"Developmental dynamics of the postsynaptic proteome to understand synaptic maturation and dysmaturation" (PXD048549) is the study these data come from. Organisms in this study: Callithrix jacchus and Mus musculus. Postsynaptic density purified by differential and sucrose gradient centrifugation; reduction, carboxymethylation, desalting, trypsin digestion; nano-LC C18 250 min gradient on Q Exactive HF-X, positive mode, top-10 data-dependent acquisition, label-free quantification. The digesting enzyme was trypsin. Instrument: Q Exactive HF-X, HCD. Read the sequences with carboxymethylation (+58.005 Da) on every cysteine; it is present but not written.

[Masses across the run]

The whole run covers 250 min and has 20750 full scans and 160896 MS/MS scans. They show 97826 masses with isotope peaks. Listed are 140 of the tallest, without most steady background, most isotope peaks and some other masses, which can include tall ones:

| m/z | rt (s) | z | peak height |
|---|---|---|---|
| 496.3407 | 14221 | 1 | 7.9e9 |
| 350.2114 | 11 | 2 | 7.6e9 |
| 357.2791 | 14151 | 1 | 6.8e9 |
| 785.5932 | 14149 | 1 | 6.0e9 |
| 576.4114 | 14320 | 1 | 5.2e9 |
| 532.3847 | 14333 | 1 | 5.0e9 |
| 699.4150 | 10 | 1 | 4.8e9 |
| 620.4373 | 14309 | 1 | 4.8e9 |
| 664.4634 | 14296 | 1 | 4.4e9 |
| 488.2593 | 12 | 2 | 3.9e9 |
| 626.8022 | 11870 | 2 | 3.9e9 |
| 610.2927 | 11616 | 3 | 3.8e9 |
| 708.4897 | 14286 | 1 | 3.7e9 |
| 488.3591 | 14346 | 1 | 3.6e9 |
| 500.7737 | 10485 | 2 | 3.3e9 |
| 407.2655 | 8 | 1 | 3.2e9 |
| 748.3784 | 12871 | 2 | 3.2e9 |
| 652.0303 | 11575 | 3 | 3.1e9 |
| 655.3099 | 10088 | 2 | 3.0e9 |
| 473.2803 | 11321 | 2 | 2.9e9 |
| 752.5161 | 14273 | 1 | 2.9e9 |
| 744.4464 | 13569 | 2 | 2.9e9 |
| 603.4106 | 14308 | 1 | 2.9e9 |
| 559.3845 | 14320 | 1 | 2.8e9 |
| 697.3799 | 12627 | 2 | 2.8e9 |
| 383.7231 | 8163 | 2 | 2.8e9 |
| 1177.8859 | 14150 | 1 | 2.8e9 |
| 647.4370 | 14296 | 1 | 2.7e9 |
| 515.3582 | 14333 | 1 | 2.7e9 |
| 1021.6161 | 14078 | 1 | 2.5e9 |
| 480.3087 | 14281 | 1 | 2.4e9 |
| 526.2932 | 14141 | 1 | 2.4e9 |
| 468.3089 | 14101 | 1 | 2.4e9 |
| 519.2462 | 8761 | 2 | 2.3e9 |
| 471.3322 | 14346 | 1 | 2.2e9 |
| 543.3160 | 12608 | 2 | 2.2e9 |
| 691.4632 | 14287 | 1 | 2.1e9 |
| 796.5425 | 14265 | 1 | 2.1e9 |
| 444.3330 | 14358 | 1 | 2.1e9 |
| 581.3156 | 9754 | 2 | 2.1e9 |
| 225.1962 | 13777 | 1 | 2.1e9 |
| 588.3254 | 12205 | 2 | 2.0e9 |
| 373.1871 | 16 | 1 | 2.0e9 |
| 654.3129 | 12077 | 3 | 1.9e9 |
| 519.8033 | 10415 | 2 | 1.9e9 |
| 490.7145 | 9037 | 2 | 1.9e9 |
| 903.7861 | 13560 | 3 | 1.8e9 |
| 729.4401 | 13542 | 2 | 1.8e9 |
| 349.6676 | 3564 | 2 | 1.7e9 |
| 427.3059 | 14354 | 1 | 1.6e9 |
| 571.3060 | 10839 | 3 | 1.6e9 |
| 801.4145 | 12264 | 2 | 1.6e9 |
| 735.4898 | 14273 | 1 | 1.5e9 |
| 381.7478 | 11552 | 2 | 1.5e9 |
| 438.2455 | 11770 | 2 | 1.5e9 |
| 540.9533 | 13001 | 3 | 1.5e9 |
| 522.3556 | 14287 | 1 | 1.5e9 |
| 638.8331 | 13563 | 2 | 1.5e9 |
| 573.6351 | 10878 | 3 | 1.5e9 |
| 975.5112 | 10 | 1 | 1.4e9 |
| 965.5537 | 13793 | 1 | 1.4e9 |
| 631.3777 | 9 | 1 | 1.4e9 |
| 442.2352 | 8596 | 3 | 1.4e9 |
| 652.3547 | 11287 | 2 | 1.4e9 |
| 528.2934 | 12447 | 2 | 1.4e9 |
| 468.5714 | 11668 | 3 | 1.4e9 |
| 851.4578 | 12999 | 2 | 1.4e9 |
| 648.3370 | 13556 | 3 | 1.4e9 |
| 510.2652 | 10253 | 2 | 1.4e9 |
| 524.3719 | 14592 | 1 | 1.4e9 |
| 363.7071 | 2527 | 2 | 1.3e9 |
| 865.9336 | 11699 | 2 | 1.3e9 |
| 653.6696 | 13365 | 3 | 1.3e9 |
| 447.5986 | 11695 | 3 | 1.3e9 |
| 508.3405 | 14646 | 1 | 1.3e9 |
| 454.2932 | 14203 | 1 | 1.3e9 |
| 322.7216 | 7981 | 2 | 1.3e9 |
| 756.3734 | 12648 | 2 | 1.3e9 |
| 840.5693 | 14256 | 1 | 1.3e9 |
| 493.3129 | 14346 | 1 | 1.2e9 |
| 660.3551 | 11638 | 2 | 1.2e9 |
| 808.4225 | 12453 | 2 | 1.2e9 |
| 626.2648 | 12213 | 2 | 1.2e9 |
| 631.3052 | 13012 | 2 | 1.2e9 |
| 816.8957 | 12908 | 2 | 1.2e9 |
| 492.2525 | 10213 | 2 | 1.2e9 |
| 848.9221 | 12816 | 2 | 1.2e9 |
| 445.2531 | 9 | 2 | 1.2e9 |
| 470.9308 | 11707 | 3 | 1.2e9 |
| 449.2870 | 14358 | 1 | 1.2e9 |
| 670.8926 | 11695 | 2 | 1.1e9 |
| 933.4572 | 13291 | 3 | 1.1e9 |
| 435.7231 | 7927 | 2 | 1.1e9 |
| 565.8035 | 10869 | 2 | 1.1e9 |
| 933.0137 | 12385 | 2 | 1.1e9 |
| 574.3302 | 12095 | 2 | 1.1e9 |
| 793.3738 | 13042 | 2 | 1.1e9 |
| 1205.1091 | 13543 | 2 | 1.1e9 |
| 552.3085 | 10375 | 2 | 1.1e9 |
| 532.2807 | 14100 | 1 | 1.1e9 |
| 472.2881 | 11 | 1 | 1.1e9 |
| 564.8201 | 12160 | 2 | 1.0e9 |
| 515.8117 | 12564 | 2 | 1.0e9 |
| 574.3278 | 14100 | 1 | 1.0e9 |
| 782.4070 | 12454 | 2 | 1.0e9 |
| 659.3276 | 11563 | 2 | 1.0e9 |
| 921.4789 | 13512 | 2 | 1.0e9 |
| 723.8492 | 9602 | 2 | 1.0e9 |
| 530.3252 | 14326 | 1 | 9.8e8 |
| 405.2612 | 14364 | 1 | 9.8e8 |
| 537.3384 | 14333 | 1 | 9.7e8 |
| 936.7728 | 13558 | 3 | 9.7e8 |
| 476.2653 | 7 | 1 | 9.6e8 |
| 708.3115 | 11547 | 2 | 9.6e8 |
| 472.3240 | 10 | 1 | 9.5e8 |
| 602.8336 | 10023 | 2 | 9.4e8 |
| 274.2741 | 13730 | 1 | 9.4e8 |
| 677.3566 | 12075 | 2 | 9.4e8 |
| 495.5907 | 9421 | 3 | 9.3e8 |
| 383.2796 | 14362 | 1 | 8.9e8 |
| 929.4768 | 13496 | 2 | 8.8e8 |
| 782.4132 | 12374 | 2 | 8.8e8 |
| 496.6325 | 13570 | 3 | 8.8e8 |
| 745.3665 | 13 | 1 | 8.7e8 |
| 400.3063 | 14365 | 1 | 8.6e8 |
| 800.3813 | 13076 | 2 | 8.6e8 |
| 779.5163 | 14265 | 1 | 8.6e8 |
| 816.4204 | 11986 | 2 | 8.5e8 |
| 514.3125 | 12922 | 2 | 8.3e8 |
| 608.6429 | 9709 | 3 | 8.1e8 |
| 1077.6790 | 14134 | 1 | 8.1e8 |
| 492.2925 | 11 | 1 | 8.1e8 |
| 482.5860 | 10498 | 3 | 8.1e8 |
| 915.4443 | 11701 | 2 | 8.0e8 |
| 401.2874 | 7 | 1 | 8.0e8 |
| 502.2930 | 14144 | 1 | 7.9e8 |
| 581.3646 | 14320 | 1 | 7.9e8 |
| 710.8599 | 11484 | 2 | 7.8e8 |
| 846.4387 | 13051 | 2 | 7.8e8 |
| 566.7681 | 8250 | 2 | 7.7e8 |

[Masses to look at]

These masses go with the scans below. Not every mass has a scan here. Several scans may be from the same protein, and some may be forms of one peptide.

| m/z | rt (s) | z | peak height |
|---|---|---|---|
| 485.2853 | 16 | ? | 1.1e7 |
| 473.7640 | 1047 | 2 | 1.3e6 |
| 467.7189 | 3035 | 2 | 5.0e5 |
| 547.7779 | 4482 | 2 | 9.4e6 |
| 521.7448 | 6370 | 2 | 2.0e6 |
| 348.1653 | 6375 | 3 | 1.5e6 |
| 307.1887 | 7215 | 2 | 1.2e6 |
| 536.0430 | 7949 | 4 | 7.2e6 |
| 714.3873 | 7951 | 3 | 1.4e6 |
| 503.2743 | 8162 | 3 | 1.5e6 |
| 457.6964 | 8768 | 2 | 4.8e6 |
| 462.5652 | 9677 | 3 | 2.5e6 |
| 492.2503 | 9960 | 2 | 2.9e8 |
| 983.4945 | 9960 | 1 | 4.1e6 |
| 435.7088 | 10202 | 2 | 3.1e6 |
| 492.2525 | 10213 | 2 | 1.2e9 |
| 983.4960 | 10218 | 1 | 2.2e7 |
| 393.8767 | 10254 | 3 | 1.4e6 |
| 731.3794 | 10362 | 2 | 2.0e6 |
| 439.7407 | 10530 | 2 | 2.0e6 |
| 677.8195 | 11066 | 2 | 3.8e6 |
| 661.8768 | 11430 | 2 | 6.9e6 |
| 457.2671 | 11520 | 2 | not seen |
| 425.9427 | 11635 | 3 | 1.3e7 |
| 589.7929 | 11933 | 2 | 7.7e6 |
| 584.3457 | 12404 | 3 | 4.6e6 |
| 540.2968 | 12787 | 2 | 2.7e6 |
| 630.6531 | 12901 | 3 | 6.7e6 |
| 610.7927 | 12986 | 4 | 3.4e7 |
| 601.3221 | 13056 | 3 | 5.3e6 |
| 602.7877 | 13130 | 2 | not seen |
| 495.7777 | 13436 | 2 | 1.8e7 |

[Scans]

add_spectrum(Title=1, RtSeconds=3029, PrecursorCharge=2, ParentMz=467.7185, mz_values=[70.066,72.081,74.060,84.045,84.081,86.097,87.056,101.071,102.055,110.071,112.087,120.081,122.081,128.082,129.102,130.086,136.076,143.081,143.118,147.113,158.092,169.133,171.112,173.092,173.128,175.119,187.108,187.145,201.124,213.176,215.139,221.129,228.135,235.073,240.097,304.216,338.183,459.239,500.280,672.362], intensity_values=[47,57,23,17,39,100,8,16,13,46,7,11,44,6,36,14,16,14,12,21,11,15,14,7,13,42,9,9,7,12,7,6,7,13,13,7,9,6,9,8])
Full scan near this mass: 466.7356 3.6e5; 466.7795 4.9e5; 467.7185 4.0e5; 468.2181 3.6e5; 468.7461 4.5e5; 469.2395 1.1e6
Rank 1: TCTAPLDR (strong, 90%)
Fragment annotation:
86.097  Imm-L/I
70.066  Imm-P
175.119  y1
74.060  a1
235.073  a2
158.092  y1-NH3
500.280  y4
672.362  y6
112.087  Imm-R-NH3

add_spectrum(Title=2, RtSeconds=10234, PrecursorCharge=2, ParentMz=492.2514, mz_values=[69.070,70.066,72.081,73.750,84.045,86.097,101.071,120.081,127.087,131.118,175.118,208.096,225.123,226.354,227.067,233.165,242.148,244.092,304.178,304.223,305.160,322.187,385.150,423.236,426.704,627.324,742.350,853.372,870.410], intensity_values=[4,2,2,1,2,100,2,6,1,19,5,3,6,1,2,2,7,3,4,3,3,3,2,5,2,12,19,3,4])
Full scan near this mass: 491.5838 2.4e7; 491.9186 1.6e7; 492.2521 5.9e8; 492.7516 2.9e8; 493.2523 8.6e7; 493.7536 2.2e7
Rank 1: IQDGFTFR (very strong, 99%)
Fragment annotation:
86.097  Imm-L/I
742.350  y6
627.324  y5
242.148  b2
225.123  b2-NH3
120.081  Imm-F
423.236  y3
175.118  y1
304.178  y2-H2O
870.410  y7
853.372  y7-NH3
305.160  y2-NH3
322.187  y2
244.092  int QD
426.704  y7-H2O²⁺
101.071  Imm-Q
84.045  Imm-Q-NH3

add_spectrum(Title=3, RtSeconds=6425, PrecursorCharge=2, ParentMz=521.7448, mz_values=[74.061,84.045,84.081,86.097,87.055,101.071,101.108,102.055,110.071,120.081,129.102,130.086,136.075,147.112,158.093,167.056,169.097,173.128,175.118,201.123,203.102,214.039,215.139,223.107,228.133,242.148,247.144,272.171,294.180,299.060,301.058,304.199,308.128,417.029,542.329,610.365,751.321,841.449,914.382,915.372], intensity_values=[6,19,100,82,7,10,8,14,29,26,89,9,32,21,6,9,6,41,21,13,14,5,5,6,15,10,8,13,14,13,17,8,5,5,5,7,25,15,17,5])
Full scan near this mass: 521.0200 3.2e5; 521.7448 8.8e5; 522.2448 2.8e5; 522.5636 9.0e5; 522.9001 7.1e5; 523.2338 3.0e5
Rank 1: KYGLNMCR (strong, 90%)
Fragment annotation:
84.081  Imm-K-NH3
86.097  Imm-L/I
136.075  Imm-Y
751.321  y6
175.118  y1
914.382  y7
101.108  a1
87.055  Imm-N
158.093  y1-NH3

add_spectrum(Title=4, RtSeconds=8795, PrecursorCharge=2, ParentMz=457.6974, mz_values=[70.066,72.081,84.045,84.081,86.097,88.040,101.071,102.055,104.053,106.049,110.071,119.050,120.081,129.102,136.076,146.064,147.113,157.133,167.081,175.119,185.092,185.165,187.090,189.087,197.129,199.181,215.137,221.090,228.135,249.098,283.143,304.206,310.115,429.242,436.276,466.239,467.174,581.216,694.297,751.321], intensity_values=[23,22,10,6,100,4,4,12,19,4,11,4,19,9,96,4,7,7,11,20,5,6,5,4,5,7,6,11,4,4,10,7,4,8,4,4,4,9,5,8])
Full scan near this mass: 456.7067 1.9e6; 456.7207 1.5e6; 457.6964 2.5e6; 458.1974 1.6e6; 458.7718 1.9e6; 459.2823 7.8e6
Rank 1: YGLNMCR (very strong, 99%)
Fragment annotation:
86.097  Imm-L/I
136.076  Imm-Y
175.119  y1
104.053  Imm-M
221.090  b2
581.216  y4
751.321  y6
694.297  y5
467.174  y3
228.135  int LN

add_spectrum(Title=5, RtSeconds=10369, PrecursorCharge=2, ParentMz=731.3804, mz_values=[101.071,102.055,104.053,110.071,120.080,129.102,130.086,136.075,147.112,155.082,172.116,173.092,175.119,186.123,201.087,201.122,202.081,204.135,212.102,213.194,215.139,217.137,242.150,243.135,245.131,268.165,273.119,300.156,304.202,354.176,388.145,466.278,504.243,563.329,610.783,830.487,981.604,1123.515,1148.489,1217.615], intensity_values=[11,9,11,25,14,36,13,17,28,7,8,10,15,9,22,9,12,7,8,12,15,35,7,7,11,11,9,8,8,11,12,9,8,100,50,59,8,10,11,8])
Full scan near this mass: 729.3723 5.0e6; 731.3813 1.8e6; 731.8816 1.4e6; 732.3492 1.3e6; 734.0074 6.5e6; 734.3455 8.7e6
Rank 1: MISNADPGIPPPPR (strong, 90%)
Fragment annotation:
563.329  y5
830.487  y8
217.137  a2
175.119  y1
388.145  int SNAD
245.131  b2
104.053  Imm-M
268.165  int PGI
273.119  int SNA
466.278  y4
1217.615  y12

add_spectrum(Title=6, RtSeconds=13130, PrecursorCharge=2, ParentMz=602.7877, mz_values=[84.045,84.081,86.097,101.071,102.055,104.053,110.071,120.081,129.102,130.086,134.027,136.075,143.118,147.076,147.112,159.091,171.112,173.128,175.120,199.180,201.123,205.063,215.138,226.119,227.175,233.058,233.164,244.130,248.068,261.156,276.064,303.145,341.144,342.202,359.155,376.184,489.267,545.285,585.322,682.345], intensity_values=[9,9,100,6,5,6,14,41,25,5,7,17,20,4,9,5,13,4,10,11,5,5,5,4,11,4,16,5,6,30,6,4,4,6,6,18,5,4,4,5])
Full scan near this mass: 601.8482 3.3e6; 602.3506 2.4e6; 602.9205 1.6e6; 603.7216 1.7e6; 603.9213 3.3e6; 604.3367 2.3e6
Rank 1: unknown

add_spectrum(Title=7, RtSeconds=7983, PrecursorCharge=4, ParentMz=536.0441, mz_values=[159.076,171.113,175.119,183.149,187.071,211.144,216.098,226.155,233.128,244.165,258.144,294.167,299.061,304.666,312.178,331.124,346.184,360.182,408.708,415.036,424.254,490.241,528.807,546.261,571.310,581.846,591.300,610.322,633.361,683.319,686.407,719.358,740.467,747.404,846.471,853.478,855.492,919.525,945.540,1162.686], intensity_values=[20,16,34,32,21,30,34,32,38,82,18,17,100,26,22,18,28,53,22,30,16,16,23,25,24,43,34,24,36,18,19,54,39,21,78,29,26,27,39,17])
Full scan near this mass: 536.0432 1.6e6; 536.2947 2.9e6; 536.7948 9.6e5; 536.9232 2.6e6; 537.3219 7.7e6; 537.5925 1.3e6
Rank 1: HRPEAQPYPLVGPKPTEPK (strong, 90%)
Fragment annotation:
244.165  y2
719.358  b6
360.182  b6²⁺
581.846  y11²⁺
591.300  b5
226.155  y2-H2O
853.478  y8
571.310  y5
408.708  b7²⁺
1162.686  y11
294.167  b2
424.254  int PKPT
490.241  b8²⁺

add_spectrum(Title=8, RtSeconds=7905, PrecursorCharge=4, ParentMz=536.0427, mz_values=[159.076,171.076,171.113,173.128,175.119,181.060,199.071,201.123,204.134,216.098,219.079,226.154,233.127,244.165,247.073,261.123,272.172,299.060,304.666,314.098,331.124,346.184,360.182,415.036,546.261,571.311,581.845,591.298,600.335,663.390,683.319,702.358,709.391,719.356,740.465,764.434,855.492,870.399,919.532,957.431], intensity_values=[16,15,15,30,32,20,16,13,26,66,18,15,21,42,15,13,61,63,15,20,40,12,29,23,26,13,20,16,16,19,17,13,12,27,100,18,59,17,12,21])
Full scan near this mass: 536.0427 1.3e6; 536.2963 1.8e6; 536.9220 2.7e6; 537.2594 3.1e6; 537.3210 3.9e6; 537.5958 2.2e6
The same precursor as scan 7. The peaks in common include that scan's b5, b6, b6²⁺, y2, y5 and y11²⁺.
Rank 1: HRPEAQPYPLVGPKPTEPK (strong, 90%)
Fragment annotation:
244.165  y2
360.182  b6²⁺
719.356  b6
581.845  y11²⁺
591.298  b5
226.154  y2-H2O
571.311  y5

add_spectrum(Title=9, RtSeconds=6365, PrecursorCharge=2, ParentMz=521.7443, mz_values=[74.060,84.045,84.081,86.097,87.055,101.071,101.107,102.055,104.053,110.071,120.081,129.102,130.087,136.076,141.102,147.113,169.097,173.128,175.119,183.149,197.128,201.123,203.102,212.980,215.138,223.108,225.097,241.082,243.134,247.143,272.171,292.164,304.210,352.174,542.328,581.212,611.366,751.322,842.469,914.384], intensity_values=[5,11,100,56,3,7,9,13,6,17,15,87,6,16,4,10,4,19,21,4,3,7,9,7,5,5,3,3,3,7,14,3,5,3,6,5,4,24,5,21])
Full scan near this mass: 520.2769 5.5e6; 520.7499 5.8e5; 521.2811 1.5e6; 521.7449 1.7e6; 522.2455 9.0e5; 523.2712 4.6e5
The same precursor as scan 3. Shared peaks include that scan's y1, y6 and y7.
Rank 1: KYGLNMCR (very strong, 99%)
Fragment annotation:
84.081  Imm-K-NH3
86.097  Imm-L/I
751.322  y6
914.384  y7
175.119  y1
136.076  Imm-Y
101.107  a1
104.053  Imm-M
581.212  y4
87.055  Imm-N
292.164  b2

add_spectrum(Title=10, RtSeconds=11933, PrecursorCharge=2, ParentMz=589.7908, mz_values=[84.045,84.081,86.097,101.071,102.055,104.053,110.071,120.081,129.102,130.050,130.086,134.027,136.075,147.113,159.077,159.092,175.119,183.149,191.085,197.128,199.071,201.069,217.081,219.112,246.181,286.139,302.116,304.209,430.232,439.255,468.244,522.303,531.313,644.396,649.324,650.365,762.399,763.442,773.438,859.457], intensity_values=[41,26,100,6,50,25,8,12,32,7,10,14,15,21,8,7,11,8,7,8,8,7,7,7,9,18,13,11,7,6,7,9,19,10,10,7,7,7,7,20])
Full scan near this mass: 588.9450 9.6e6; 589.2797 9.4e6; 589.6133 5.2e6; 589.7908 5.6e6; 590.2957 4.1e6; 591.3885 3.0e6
Rank 1: MSTPIEVLCK (strong, 90%)
Fragment annotation:
86.097  Imm-L/I
102.055  Imm-E
84.045  Imm-E-H2O
129.102  y1-H2O
84.081  Imm-K-NH3
104.053  Imm-M
147.113  y1
859.457  y7
286.139  int STP
302.116  b3-H2O
130.086  y1-NH3
649.324  y5
430.232  y7²⁺
191.085  a2
201.069  b2-H2O
762.399  y6
439.255  int PIEV

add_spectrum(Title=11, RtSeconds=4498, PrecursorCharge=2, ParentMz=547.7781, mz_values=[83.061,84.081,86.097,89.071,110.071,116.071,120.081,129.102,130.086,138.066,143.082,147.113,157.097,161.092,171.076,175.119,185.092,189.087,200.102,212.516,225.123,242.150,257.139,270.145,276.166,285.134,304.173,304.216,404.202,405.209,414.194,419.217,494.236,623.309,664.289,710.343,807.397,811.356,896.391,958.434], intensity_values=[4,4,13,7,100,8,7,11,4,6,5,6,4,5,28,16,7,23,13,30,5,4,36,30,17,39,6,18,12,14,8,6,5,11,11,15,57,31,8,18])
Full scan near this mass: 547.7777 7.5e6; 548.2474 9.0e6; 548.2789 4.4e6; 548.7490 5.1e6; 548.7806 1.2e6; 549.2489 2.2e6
Rank 1: STVPSGFNSAK (very strong, 99%)
Fragment annotation:
807.397  y8
270.145  b3-H2O
171.076  b2-H2O
189.087  b2
710.343  y7
404.202  y8²⁺
623.309  y6
129.102  y1-H2O
120.081  Imm-F
147.113  y1
419.217  y4
161.092  a2
84.081  Imm-K-NH3
130.086  y1-NH3

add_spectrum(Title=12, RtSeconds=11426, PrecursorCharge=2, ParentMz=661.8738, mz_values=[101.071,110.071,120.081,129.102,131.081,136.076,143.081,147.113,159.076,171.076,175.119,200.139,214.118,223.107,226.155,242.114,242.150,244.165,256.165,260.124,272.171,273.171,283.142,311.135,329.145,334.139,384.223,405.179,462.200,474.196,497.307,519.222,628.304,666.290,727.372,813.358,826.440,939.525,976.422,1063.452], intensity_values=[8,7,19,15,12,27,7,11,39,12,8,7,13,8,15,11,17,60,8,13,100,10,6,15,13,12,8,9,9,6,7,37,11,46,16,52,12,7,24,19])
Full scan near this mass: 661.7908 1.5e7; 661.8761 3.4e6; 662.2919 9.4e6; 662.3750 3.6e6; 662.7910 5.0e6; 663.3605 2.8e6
Rank 1: AALQLVVSPGDPR (very strong, 99%)
Fragment annotation:
272.171  y2
727.372  y7
826.440  y8
628.304  y6
242.114  int SPG
384.223  b4
175.119  y1
256.165  b3
101.071  Imm-Q
143.081  b2
497.307  b5
939.525  y9

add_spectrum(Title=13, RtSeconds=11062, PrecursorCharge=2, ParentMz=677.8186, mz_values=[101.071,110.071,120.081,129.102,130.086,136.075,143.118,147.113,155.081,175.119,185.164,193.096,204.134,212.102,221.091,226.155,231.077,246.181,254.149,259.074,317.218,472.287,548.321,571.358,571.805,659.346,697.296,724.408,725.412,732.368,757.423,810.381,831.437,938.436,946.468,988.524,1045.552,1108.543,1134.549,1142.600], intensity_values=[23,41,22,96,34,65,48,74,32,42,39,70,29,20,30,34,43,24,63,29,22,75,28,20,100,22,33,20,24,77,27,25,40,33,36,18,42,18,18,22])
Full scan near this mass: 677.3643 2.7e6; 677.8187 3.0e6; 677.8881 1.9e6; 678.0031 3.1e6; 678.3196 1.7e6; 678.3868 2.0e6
Rank 1: GYSTDVCVPISR (very strong, 99%)
Fragment annotation:
732.368  y6
472.287  y4
193.096  a2
136.075  Imm-Y
175.119  y1
831.437  y7
946.468  y8
221.091  b2
571.358  y5
1134.549  y10

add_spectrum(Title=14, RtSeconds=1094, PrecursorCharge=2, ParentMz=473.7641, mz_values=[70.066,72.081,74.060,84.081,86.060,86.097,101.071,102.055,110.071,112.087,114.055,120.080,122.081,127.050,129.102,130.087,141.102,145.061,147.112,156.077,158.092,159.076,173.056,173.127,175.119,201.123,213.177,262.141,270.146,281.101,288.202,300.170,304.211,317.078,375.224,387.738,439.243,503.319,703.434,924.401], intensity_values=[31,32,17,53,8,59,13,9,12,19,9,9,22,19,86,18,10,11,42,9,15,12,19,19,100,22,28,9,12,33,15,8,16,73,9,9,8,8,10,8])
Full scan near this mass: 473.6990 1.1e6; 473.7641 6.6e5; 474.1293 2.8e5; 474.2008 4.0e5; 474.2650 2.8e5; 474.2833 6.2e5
Rank 1: GDASLKLDK (very strong, 99%)
Fragment annotation:
129.102  y1-H2O
86.097  Imm-L/I
84.081  Imm-K-NH3
147.112  y1
173.056  b2
130.087  y1-NH3
145.061  a2
703.434  y6
375.224  y3
387.738  y7²⁺
262.141  y2
503.319  y4

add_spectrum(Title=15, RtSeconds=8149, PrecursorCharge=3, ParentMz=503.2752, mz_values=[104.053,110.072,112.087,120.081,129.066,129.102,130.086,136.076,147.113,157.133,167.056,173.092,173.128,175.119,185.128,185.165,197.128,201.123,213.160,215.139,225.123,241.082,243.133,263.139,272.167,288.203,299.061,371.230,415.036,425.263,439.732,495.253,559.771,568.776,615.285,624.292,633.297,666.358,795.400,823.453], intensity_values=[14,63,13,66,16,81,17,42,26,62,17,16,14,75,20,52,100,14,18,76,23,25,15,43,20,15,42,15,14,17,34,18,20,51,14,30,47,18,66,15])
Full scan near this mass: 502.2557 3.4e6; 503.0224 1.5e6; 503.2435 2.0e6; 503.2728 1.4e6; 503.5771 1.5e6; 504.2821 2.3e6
Rank 1: ALSYLHNQGVIHR (strong, 90%)
Fragment annotation:
175.119  y1
110.072  Imm-H
157.133  a2
136.076  Imm-Y
185.128  b2
425.263  y3
823.453  y7
112.087  Imm-R-NH3

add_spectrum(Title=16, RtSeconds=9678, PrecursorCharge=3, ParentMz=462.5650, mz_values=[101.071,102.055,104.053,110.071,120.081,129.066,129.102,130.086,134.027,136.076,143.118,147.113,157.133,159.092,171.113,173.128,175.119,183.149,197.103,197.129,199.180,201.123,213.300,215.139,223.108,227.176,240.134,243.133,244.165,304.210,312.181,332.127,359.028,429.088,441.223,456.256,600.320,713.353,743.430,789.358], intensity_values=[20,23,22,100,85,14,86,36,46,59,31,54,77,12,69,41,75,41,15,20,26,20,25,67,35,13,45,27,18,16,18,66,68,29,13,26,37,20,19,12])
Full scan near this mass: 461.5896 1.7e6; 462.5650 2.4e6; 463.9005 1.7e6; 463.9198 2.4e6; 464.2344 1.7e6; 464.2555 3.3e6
Rank 1: IEISGPSNFEHR (strong, 90%)
Fragment annotation:
110.071  Imm-H
120.081  Imm-F
175.119  y1
215.139  a2
243.133  b2
102.055  Imm-E
312.181  y2
441.223  y3
789.358  y6

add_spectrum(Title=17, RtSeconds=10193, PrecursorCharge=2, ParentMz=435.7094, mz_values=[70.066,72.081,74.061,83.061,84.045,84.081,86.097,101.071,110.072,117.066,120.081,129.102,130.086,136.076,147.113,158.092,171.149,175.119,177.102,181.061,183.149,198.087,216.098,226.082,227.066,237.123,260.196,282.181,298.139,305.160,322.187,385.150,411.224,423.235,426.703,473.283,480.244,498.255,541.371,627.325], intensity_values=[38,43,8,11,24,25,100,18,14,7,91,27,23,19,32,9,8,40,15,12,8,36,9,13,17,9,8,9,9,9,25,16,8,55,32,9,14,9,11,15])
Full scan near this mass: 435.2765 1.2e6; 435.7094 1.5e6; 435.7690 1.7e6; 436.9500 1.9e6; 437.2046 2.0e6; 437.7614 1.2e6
Relative to scan 2, this peptide measures about 113.08 Da lighter. Shared peaks include that scan's y1, y2, y3 and y5.
Rank 1: QDGFTFR (strong, 95%)
Fragment annotation:
120.081  Imm-F
423.235  y3
175.119  y1
426.703  precursor-H2O²⁺
322.187  y2
84.045  Imm-Q-NH3
101.071  a1
227.066  b2-NH3
627.325  y5
226.082  b2-H2O
305.160  y2-NH3
158.092  y1-NH3
216.098  a2
74.061  Imm-T

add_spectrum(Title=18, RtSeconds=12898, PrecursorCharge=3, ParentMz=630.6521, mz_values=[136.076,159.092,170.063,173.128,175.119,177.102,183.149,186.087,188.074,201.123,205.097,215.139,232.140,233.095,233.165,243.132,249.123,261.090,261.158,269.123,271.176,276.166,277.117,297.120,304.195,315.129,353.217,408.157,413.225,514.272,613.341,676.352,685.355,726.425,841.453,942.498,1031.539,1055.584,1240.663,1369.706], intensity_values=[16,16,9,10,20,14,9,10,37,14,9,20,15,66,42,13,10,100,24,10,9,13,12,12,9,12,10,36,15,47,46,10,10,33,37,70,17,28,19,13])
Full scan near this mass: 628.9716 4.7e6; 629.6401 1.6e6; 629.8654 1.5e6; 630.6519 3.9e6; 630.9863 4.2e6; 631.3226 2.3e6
Rank 1: MEFLEGGALTDIVTHTR (very strong, 99%)
Fragment annotation:
261.090  b2
942.498  y8
233.095  a2
514.272  y4
613.341  y5
233.165  int FL-CO
841.453  y7
408.157  b3
726.425  y6
1055.584  y9
261.158  int FL
215.139  int LT
175.119  y1
1240.663  y12
413.225  y3
201.123  int VT
1369.706  y13
276.166  y2
243.132  int LE
315.129  int EGGA
277.117  int EF
249.123  int EF-CO
676.352  y13-H2O²⁺
173.128  int VT-CO
186.087  int GGA
685.355  y13²⁺

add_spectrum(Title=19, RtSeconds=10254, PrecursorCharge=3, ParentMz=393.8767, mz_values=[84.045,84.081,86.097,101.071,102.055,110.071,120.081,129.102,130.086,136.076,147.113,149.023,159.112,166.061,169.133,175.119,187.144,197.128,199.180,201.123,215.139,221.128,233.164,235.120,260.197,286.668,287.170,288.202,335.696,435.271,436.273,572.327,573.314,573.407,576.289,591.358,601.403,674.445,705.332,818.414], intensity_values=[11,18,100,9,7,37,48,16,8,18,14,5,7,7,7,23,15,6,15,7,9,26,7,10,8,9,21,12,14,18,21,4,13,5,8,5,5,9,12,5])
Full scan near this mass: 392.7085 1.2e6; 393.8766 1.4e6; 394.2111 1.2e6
Rank 1: TFLLEYHTR (very strong, 98%)
Fragment annotation:
86.097  Imm-L/I
120.081  Imm-F
110.071  Imm-H
221.128  a2
175.119  y1
136.076  Imm-Y
705.332  y5
84.045  Imm-E-H2O
576.289  y4
102.055  Imm-E
818.414  y6

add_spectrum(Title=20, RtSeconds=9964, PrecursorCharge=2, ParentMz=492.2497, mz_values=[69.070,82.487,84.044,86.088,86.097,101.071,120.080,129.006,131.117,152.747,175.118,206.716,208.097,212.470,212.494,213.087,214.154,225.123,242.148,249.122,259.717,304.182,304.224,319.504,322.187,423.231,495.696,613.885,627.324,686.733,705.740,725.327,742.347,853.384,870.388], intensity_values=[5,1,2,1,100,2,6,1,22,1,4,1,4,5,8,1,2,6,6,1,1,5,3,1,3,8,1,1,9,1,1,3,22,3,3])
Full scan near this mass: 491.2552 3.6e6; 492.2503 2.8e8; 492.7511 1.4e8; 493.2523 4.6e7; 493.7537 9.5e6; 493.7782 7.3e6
The same precursor as scan 2, but 4 min earlier. The peaks in common include that scan's b2, y1, y2, y3, y5 and y6.
Rank 1: IQDGFTFR (very strong, 99%)
Fragment annotation:
86.097  Imm-L/I
742.347  y6
627.324  y5
423.231  y3
225.123  b2-NH3
242.148  b2
120.080  Imm-F
175.118  y1
322.187  y2
853.384  y7-NH3
725.327  y6-NH3
84.044  Imm-Q-NH3
214.154  a2
101.071  Imm-Q
249.122  int FT

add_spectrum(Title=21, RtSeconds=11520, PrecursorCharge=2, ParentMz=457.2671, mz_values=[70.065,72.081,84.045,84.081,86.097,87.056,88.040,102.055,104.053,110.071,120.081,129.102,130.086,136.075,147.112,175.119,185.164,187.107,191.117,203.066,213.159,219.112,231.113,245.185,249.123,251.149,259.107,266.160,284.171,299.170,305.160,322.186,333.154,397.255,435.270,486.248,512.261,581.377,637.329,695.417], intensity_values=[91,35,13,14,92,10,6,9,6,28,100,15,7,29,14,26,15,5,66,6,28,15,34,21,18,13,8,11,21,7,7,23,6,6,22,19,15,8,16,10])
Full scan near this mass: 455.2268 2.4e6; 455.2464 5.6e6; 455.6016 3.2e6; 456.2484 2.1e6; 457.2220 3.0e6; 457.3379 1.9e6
Rank 1: HILDIFR (strong, 85%)
Fragment annotation:
120.081  Imm-F
86.097  Imm-L/I
110.071  Imm-H
175.119  y1
322.186  y2
435.270  y3
251.149  b2
305.160  y2-NH3
88.040  Imm-D

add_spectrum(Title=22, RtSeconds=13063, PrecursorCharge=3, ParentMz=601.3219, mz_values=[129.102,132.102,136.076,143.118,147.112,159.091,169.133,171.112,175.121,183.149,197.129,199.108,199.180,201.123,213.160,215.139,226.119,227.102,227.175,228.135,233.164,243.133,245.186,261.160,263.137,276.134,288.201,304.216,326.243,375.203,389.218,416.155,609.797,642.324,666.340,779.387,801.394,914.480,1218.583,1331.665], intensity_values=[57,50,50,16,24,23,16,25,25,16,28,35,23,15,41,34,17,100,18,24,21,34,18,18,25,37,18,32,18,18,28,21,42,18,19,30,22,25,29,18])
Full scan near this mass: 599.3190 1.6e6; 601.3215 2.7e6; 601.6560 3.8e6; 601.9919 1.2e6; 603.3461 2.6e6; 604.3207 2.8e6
Rank 1: DYHLLHPVENIPEII (very strong, 99%)
Fragment annotation:
132.102  y1
136.076  Imm-Y
609.797  b10²⁺
779.387  b6
1218.583  b10
416.155  b3
666.340  b11²⁺
245.186  y2
227.175  y2-H2O
1331.665  b11
642.324  b5

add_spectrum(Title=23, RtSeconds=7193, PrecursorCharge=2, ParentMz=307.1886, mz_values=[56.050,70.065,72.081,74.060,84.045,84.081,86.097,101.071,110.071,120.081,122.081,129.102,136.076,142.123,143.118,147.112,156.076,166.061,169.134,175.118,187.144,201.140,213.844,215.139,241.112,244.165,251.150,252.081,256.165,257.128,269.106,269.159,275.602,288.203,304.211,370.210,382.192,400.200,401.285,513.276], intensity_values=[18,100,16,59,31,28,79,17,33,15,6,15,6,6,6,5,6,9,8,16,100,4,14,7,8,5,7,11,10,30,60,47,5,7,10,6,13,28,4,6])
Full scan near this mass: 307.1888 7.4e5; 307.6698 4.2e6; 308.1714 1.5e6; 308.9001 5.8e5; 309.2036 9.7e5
Rank 1: GAAGLPK (moderate, 80%)
Fragment annotation:
70.065  Imm-P
86.097  Imm-L/I
257.128  b4
84.081  Imm-K-NH3
101.071  a2
129.102  y1-H2O
370.210  b5
244.165  y2
147.112  y1

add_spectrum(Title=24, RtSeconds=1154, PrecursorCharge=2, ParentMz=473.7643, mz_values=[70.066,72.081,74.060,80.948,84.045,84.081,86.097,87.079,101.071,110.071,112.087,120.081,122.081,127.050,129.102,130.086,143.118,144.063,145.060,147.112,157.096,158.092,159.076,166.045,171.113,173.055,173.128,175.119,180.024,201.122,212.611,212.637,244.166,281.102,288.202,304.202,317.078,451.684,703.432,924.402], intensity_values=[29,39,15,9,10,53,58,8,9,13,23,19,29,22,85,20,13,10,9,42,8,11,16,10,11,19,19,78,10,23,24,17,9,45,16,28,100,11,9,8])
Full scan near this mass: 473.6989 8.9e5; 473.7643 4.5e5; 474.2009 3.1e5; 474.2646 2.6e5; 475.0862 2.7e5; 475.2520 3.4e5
The same precursor as scan 14. Shared peaks include scan 14's b2, y1 and y6.
Rank 1: GDASLKLDK (strong, 90%)
Fragment annotation:
129.102  y1-H2O
86.097  Imm-L/I
84.081  Imm-K-NH3
147.112  y1
130.086  y1-NH3
173.055  b2
703.432  y6
145.060  a2

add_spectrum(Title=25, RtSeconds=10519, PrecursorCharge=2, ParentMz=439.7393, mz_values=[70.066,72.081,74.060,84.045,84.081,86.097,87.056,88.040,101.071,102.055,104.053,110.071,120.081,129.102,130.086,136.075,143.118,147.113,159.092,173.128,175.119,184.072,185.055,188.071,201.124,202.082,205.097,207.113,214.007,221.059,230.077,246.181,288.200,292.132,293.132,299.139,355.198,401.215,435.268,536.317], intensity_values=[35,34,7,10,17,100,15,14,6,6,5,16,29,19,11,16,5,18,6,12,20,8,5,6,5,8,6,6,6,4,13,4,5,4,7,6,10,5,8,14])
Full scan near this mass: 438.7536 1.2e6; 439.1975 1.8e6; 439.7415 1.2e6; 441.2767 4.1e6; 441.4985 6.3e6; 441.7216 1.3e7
Rank 1: TGSPTFIR (strong, 95%)
Fragment annotation:
86.097  Imm-L/I
70.066  Imm-P
120.081  Imm-F
175.119  y1
536.317  y4
435.268  y3
74.060  a1
288.200  y2

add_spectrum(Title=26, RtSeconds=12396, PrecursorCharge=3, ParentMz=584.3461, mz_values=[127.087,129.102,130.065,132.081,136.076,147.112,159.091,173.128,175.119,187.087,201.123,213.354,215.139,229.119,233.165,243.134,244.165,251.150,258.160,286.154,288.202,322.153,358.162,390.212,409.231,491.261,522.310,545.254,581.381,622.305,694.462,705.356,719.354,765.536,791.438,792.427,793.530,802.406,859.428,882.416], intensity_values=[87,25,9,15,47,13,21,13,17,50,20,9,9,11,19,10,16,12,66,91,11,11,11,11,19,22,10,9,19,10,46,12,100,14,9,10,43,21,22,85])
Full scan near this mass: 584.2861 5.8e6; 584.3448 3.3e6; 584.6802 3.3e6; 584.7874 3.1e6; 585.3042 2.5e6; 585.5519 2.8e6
Rank 1: RPTILLVVGPADQFPK (very strong, 99%)
Fragment annotation:
694.462  b6
793.530  b7
129.102  y1-H2O
859.428  y8
802.406  y7
581.381  b5
244.165  y2
765.536  a7
147.112  y1
705.356  y6
Likely also present: VWYPMTGWK, charge 2, m/z 584.29; its peaks: b2 286.154, y3 390.212, y4 491.261, y5 622.305, y6 719.354, y7 882.416

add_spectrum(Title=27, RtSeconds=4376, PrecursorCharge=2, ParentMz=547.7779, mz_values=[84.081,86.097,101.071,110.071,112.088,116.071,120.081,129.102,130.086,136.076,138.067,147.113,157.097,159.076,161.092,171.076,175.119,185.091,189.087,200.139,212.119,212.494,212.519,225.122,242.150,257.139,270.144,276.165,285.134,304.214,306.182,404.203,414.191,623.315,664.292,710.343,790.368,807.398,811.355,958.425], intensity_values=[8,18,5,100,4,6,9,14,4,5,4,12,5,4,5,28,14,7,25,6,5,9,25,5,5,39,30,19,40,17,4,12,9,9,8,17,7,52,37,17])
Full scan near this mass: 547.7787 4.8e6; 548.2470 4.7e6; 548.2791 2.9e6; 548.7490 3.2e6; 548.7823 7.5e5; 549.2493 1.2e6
Same precursor as scan 11, but 2 min earlier. The peaks in common include scan 11's b2, y1, y6, y7, y8 and y8²⁺.
Rank 1: STVPSGFNSAK (very strong, 99%)
Fragment annotation:
807.398  y8
270.144  b3-H2O
171.076  b2-H2O
189.087  b2
710.343  y7
129.102  y1-H2O
404.203  y8²⁺
147.113  y1
623.315  y6
120.081  Imm-F
84.081  Imm-K-NH3
790.368  b8
200.139  y2-H2O
161.092  a2
130.086  y1-NH3

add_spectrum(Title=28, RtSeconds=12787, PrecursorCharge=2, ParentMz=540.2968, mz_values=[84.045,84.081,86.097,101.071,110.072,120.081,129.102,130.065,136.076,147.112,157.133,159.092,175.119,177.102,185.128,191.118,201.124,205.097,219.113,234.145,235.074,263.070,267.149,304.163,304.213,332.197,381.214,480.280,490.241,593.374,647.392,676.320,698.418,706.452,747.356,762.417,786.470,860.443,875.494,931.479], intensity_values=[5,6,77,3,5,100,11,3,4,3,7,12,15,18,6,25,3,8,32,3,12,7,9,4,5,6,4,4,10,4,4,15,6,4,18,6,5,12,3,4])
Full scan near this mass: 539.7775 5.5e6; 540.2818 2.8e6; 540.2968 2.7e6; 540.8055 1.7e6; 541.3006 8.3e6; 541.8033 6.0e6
Rank 1: GFLDLM[+15.9949]LVR (strong, 90%)
Fragment annotation:
120.081  Imm-F
86.097  Imm-L/I
177.102  a2
175.119  y1
205.097  b2
762.417  y6
698.418  y6-CH4SO
647.392  y5
875.494  y7

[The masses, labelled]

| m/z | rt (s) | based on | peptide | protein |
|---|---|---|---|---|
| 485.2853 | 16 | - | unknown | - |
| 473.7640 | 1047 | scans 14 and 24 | GDASLKLDK | CD47 |
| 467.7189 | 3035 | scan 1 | TCTAPLDR | SLC25A25 |
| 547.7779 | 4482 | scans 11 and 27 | STVPSGFNSAK | CD47 |
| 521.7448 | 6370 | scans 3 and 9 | KYGLNMCR | Rps29 |
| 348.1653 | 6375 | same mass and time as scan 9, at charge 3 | KYGLNMCR | Rps29 |
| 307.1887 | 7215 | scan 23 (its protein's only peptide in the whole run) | GAAGLPK (uncertain) | UNCX, if the peptide is right (rests on one peptide) |
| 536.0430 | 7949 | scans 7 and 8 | HRPEAQPYPLVGPKPTEPK | TJP1 |
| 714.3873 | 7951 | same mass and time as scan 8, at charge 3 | HRPEAQPYPLVGPKPTEPK | TJP1 |
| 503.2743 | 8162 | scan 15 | ALSYLHNQGVIHR | PAK5 |
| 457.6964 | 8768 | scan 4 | YGLNMCR | Rps29 |
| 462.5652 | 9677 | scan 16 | IEISGPSNFEHR | PAK5 |
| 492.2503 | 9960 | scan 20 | IQDGFTFR | MAL |
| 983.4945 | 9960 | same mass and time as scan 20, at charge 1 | IQDGFTFR | MAL |
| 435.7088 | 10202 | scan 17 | QDGFTFR | MAL |
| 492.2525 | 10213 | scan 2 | IQDGFTFR | MAL |
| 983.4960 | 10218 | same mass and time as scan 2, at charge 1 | IQDGFTFR | MAL |
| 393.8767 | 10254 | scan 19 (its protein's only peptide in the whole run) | TFLLEYHTR | SNX32 (rests on one peptide) |
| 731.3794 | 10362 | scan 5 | MISNADPGIPPPPR | EPS8 |
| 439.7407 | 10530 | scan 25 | TGSPTFIR | PHF8 |
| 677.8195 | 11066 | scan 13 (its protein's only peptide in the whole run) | GYSTDVCVPISR | LDHD (rests on one peptide) |
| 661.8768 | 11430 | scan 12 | AALQLVVSPGDPR | PAK5 |
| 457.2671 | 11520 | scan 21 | HILDIFR | PHF8 |
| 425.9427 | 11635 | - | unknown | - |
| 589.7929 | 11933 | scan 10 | MSTPIEVLCK | Csnk1e (or a close relative) |
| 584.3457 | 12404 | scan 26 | RPTILLVVGPADQFPK | SLC25A25 |
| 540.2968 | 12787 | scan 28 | GFLDLM[+15.9949]LVR | PAK5 |
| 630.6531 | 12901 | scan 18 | MEFLEGGALTDIVTHTR | PAK5 (or a close relative) |
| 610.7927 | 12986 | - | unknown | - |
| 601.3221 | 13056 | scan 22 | DYHLLHPVENIPEII | SLC25A25 |
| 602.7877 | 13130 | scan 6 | unknown | - |
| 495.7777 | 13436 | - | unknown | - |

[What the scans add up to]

- Scans 1, 22 and 26: 3 peptides of Solute carrier family 25 member 25 (SLC25A25, F6Y5H4). These scans cover residues 58-73, 196-210 and 257-264 of its 524 residues.
- Scans 2, 17 and 20: 2 peptides of Myelin and lymphocyte protein (MAL, A0A8I3W411). These scans cover residues 187-194 of its 227 residues.
- Scans 3, 4 and 9: 2 peptides of Small ribosomal subunit protein uS14 (Rps29, P62274, Mus musculus). These scans cover residues 33-40 of its 56 residues.
- Scans 11, 14, 24 and 27: 2 peptides of Leukocyte surface antigen CD47 (CD47, A0A5F4WJ54). These scans cover residues 267-277 and 286-294 of its 540 residues.
- Scans 12, 15, 16, 18 and 28: 5 peptides of non-specific serine/threonine protein kinase (PAK5, F7DBS7). These scans cover residues 9-20, 434-446, 523-539, 555-567 and 675-683 of its 719 residues. 1 of the peptides could also come from a close relative.
- Scans 21 and 25: 2 peptides of Histone lysine demethylase PHF8 (PHF8, F7DNG3). These scans cover residues 118-125 and 410-416 of its 1060 residues.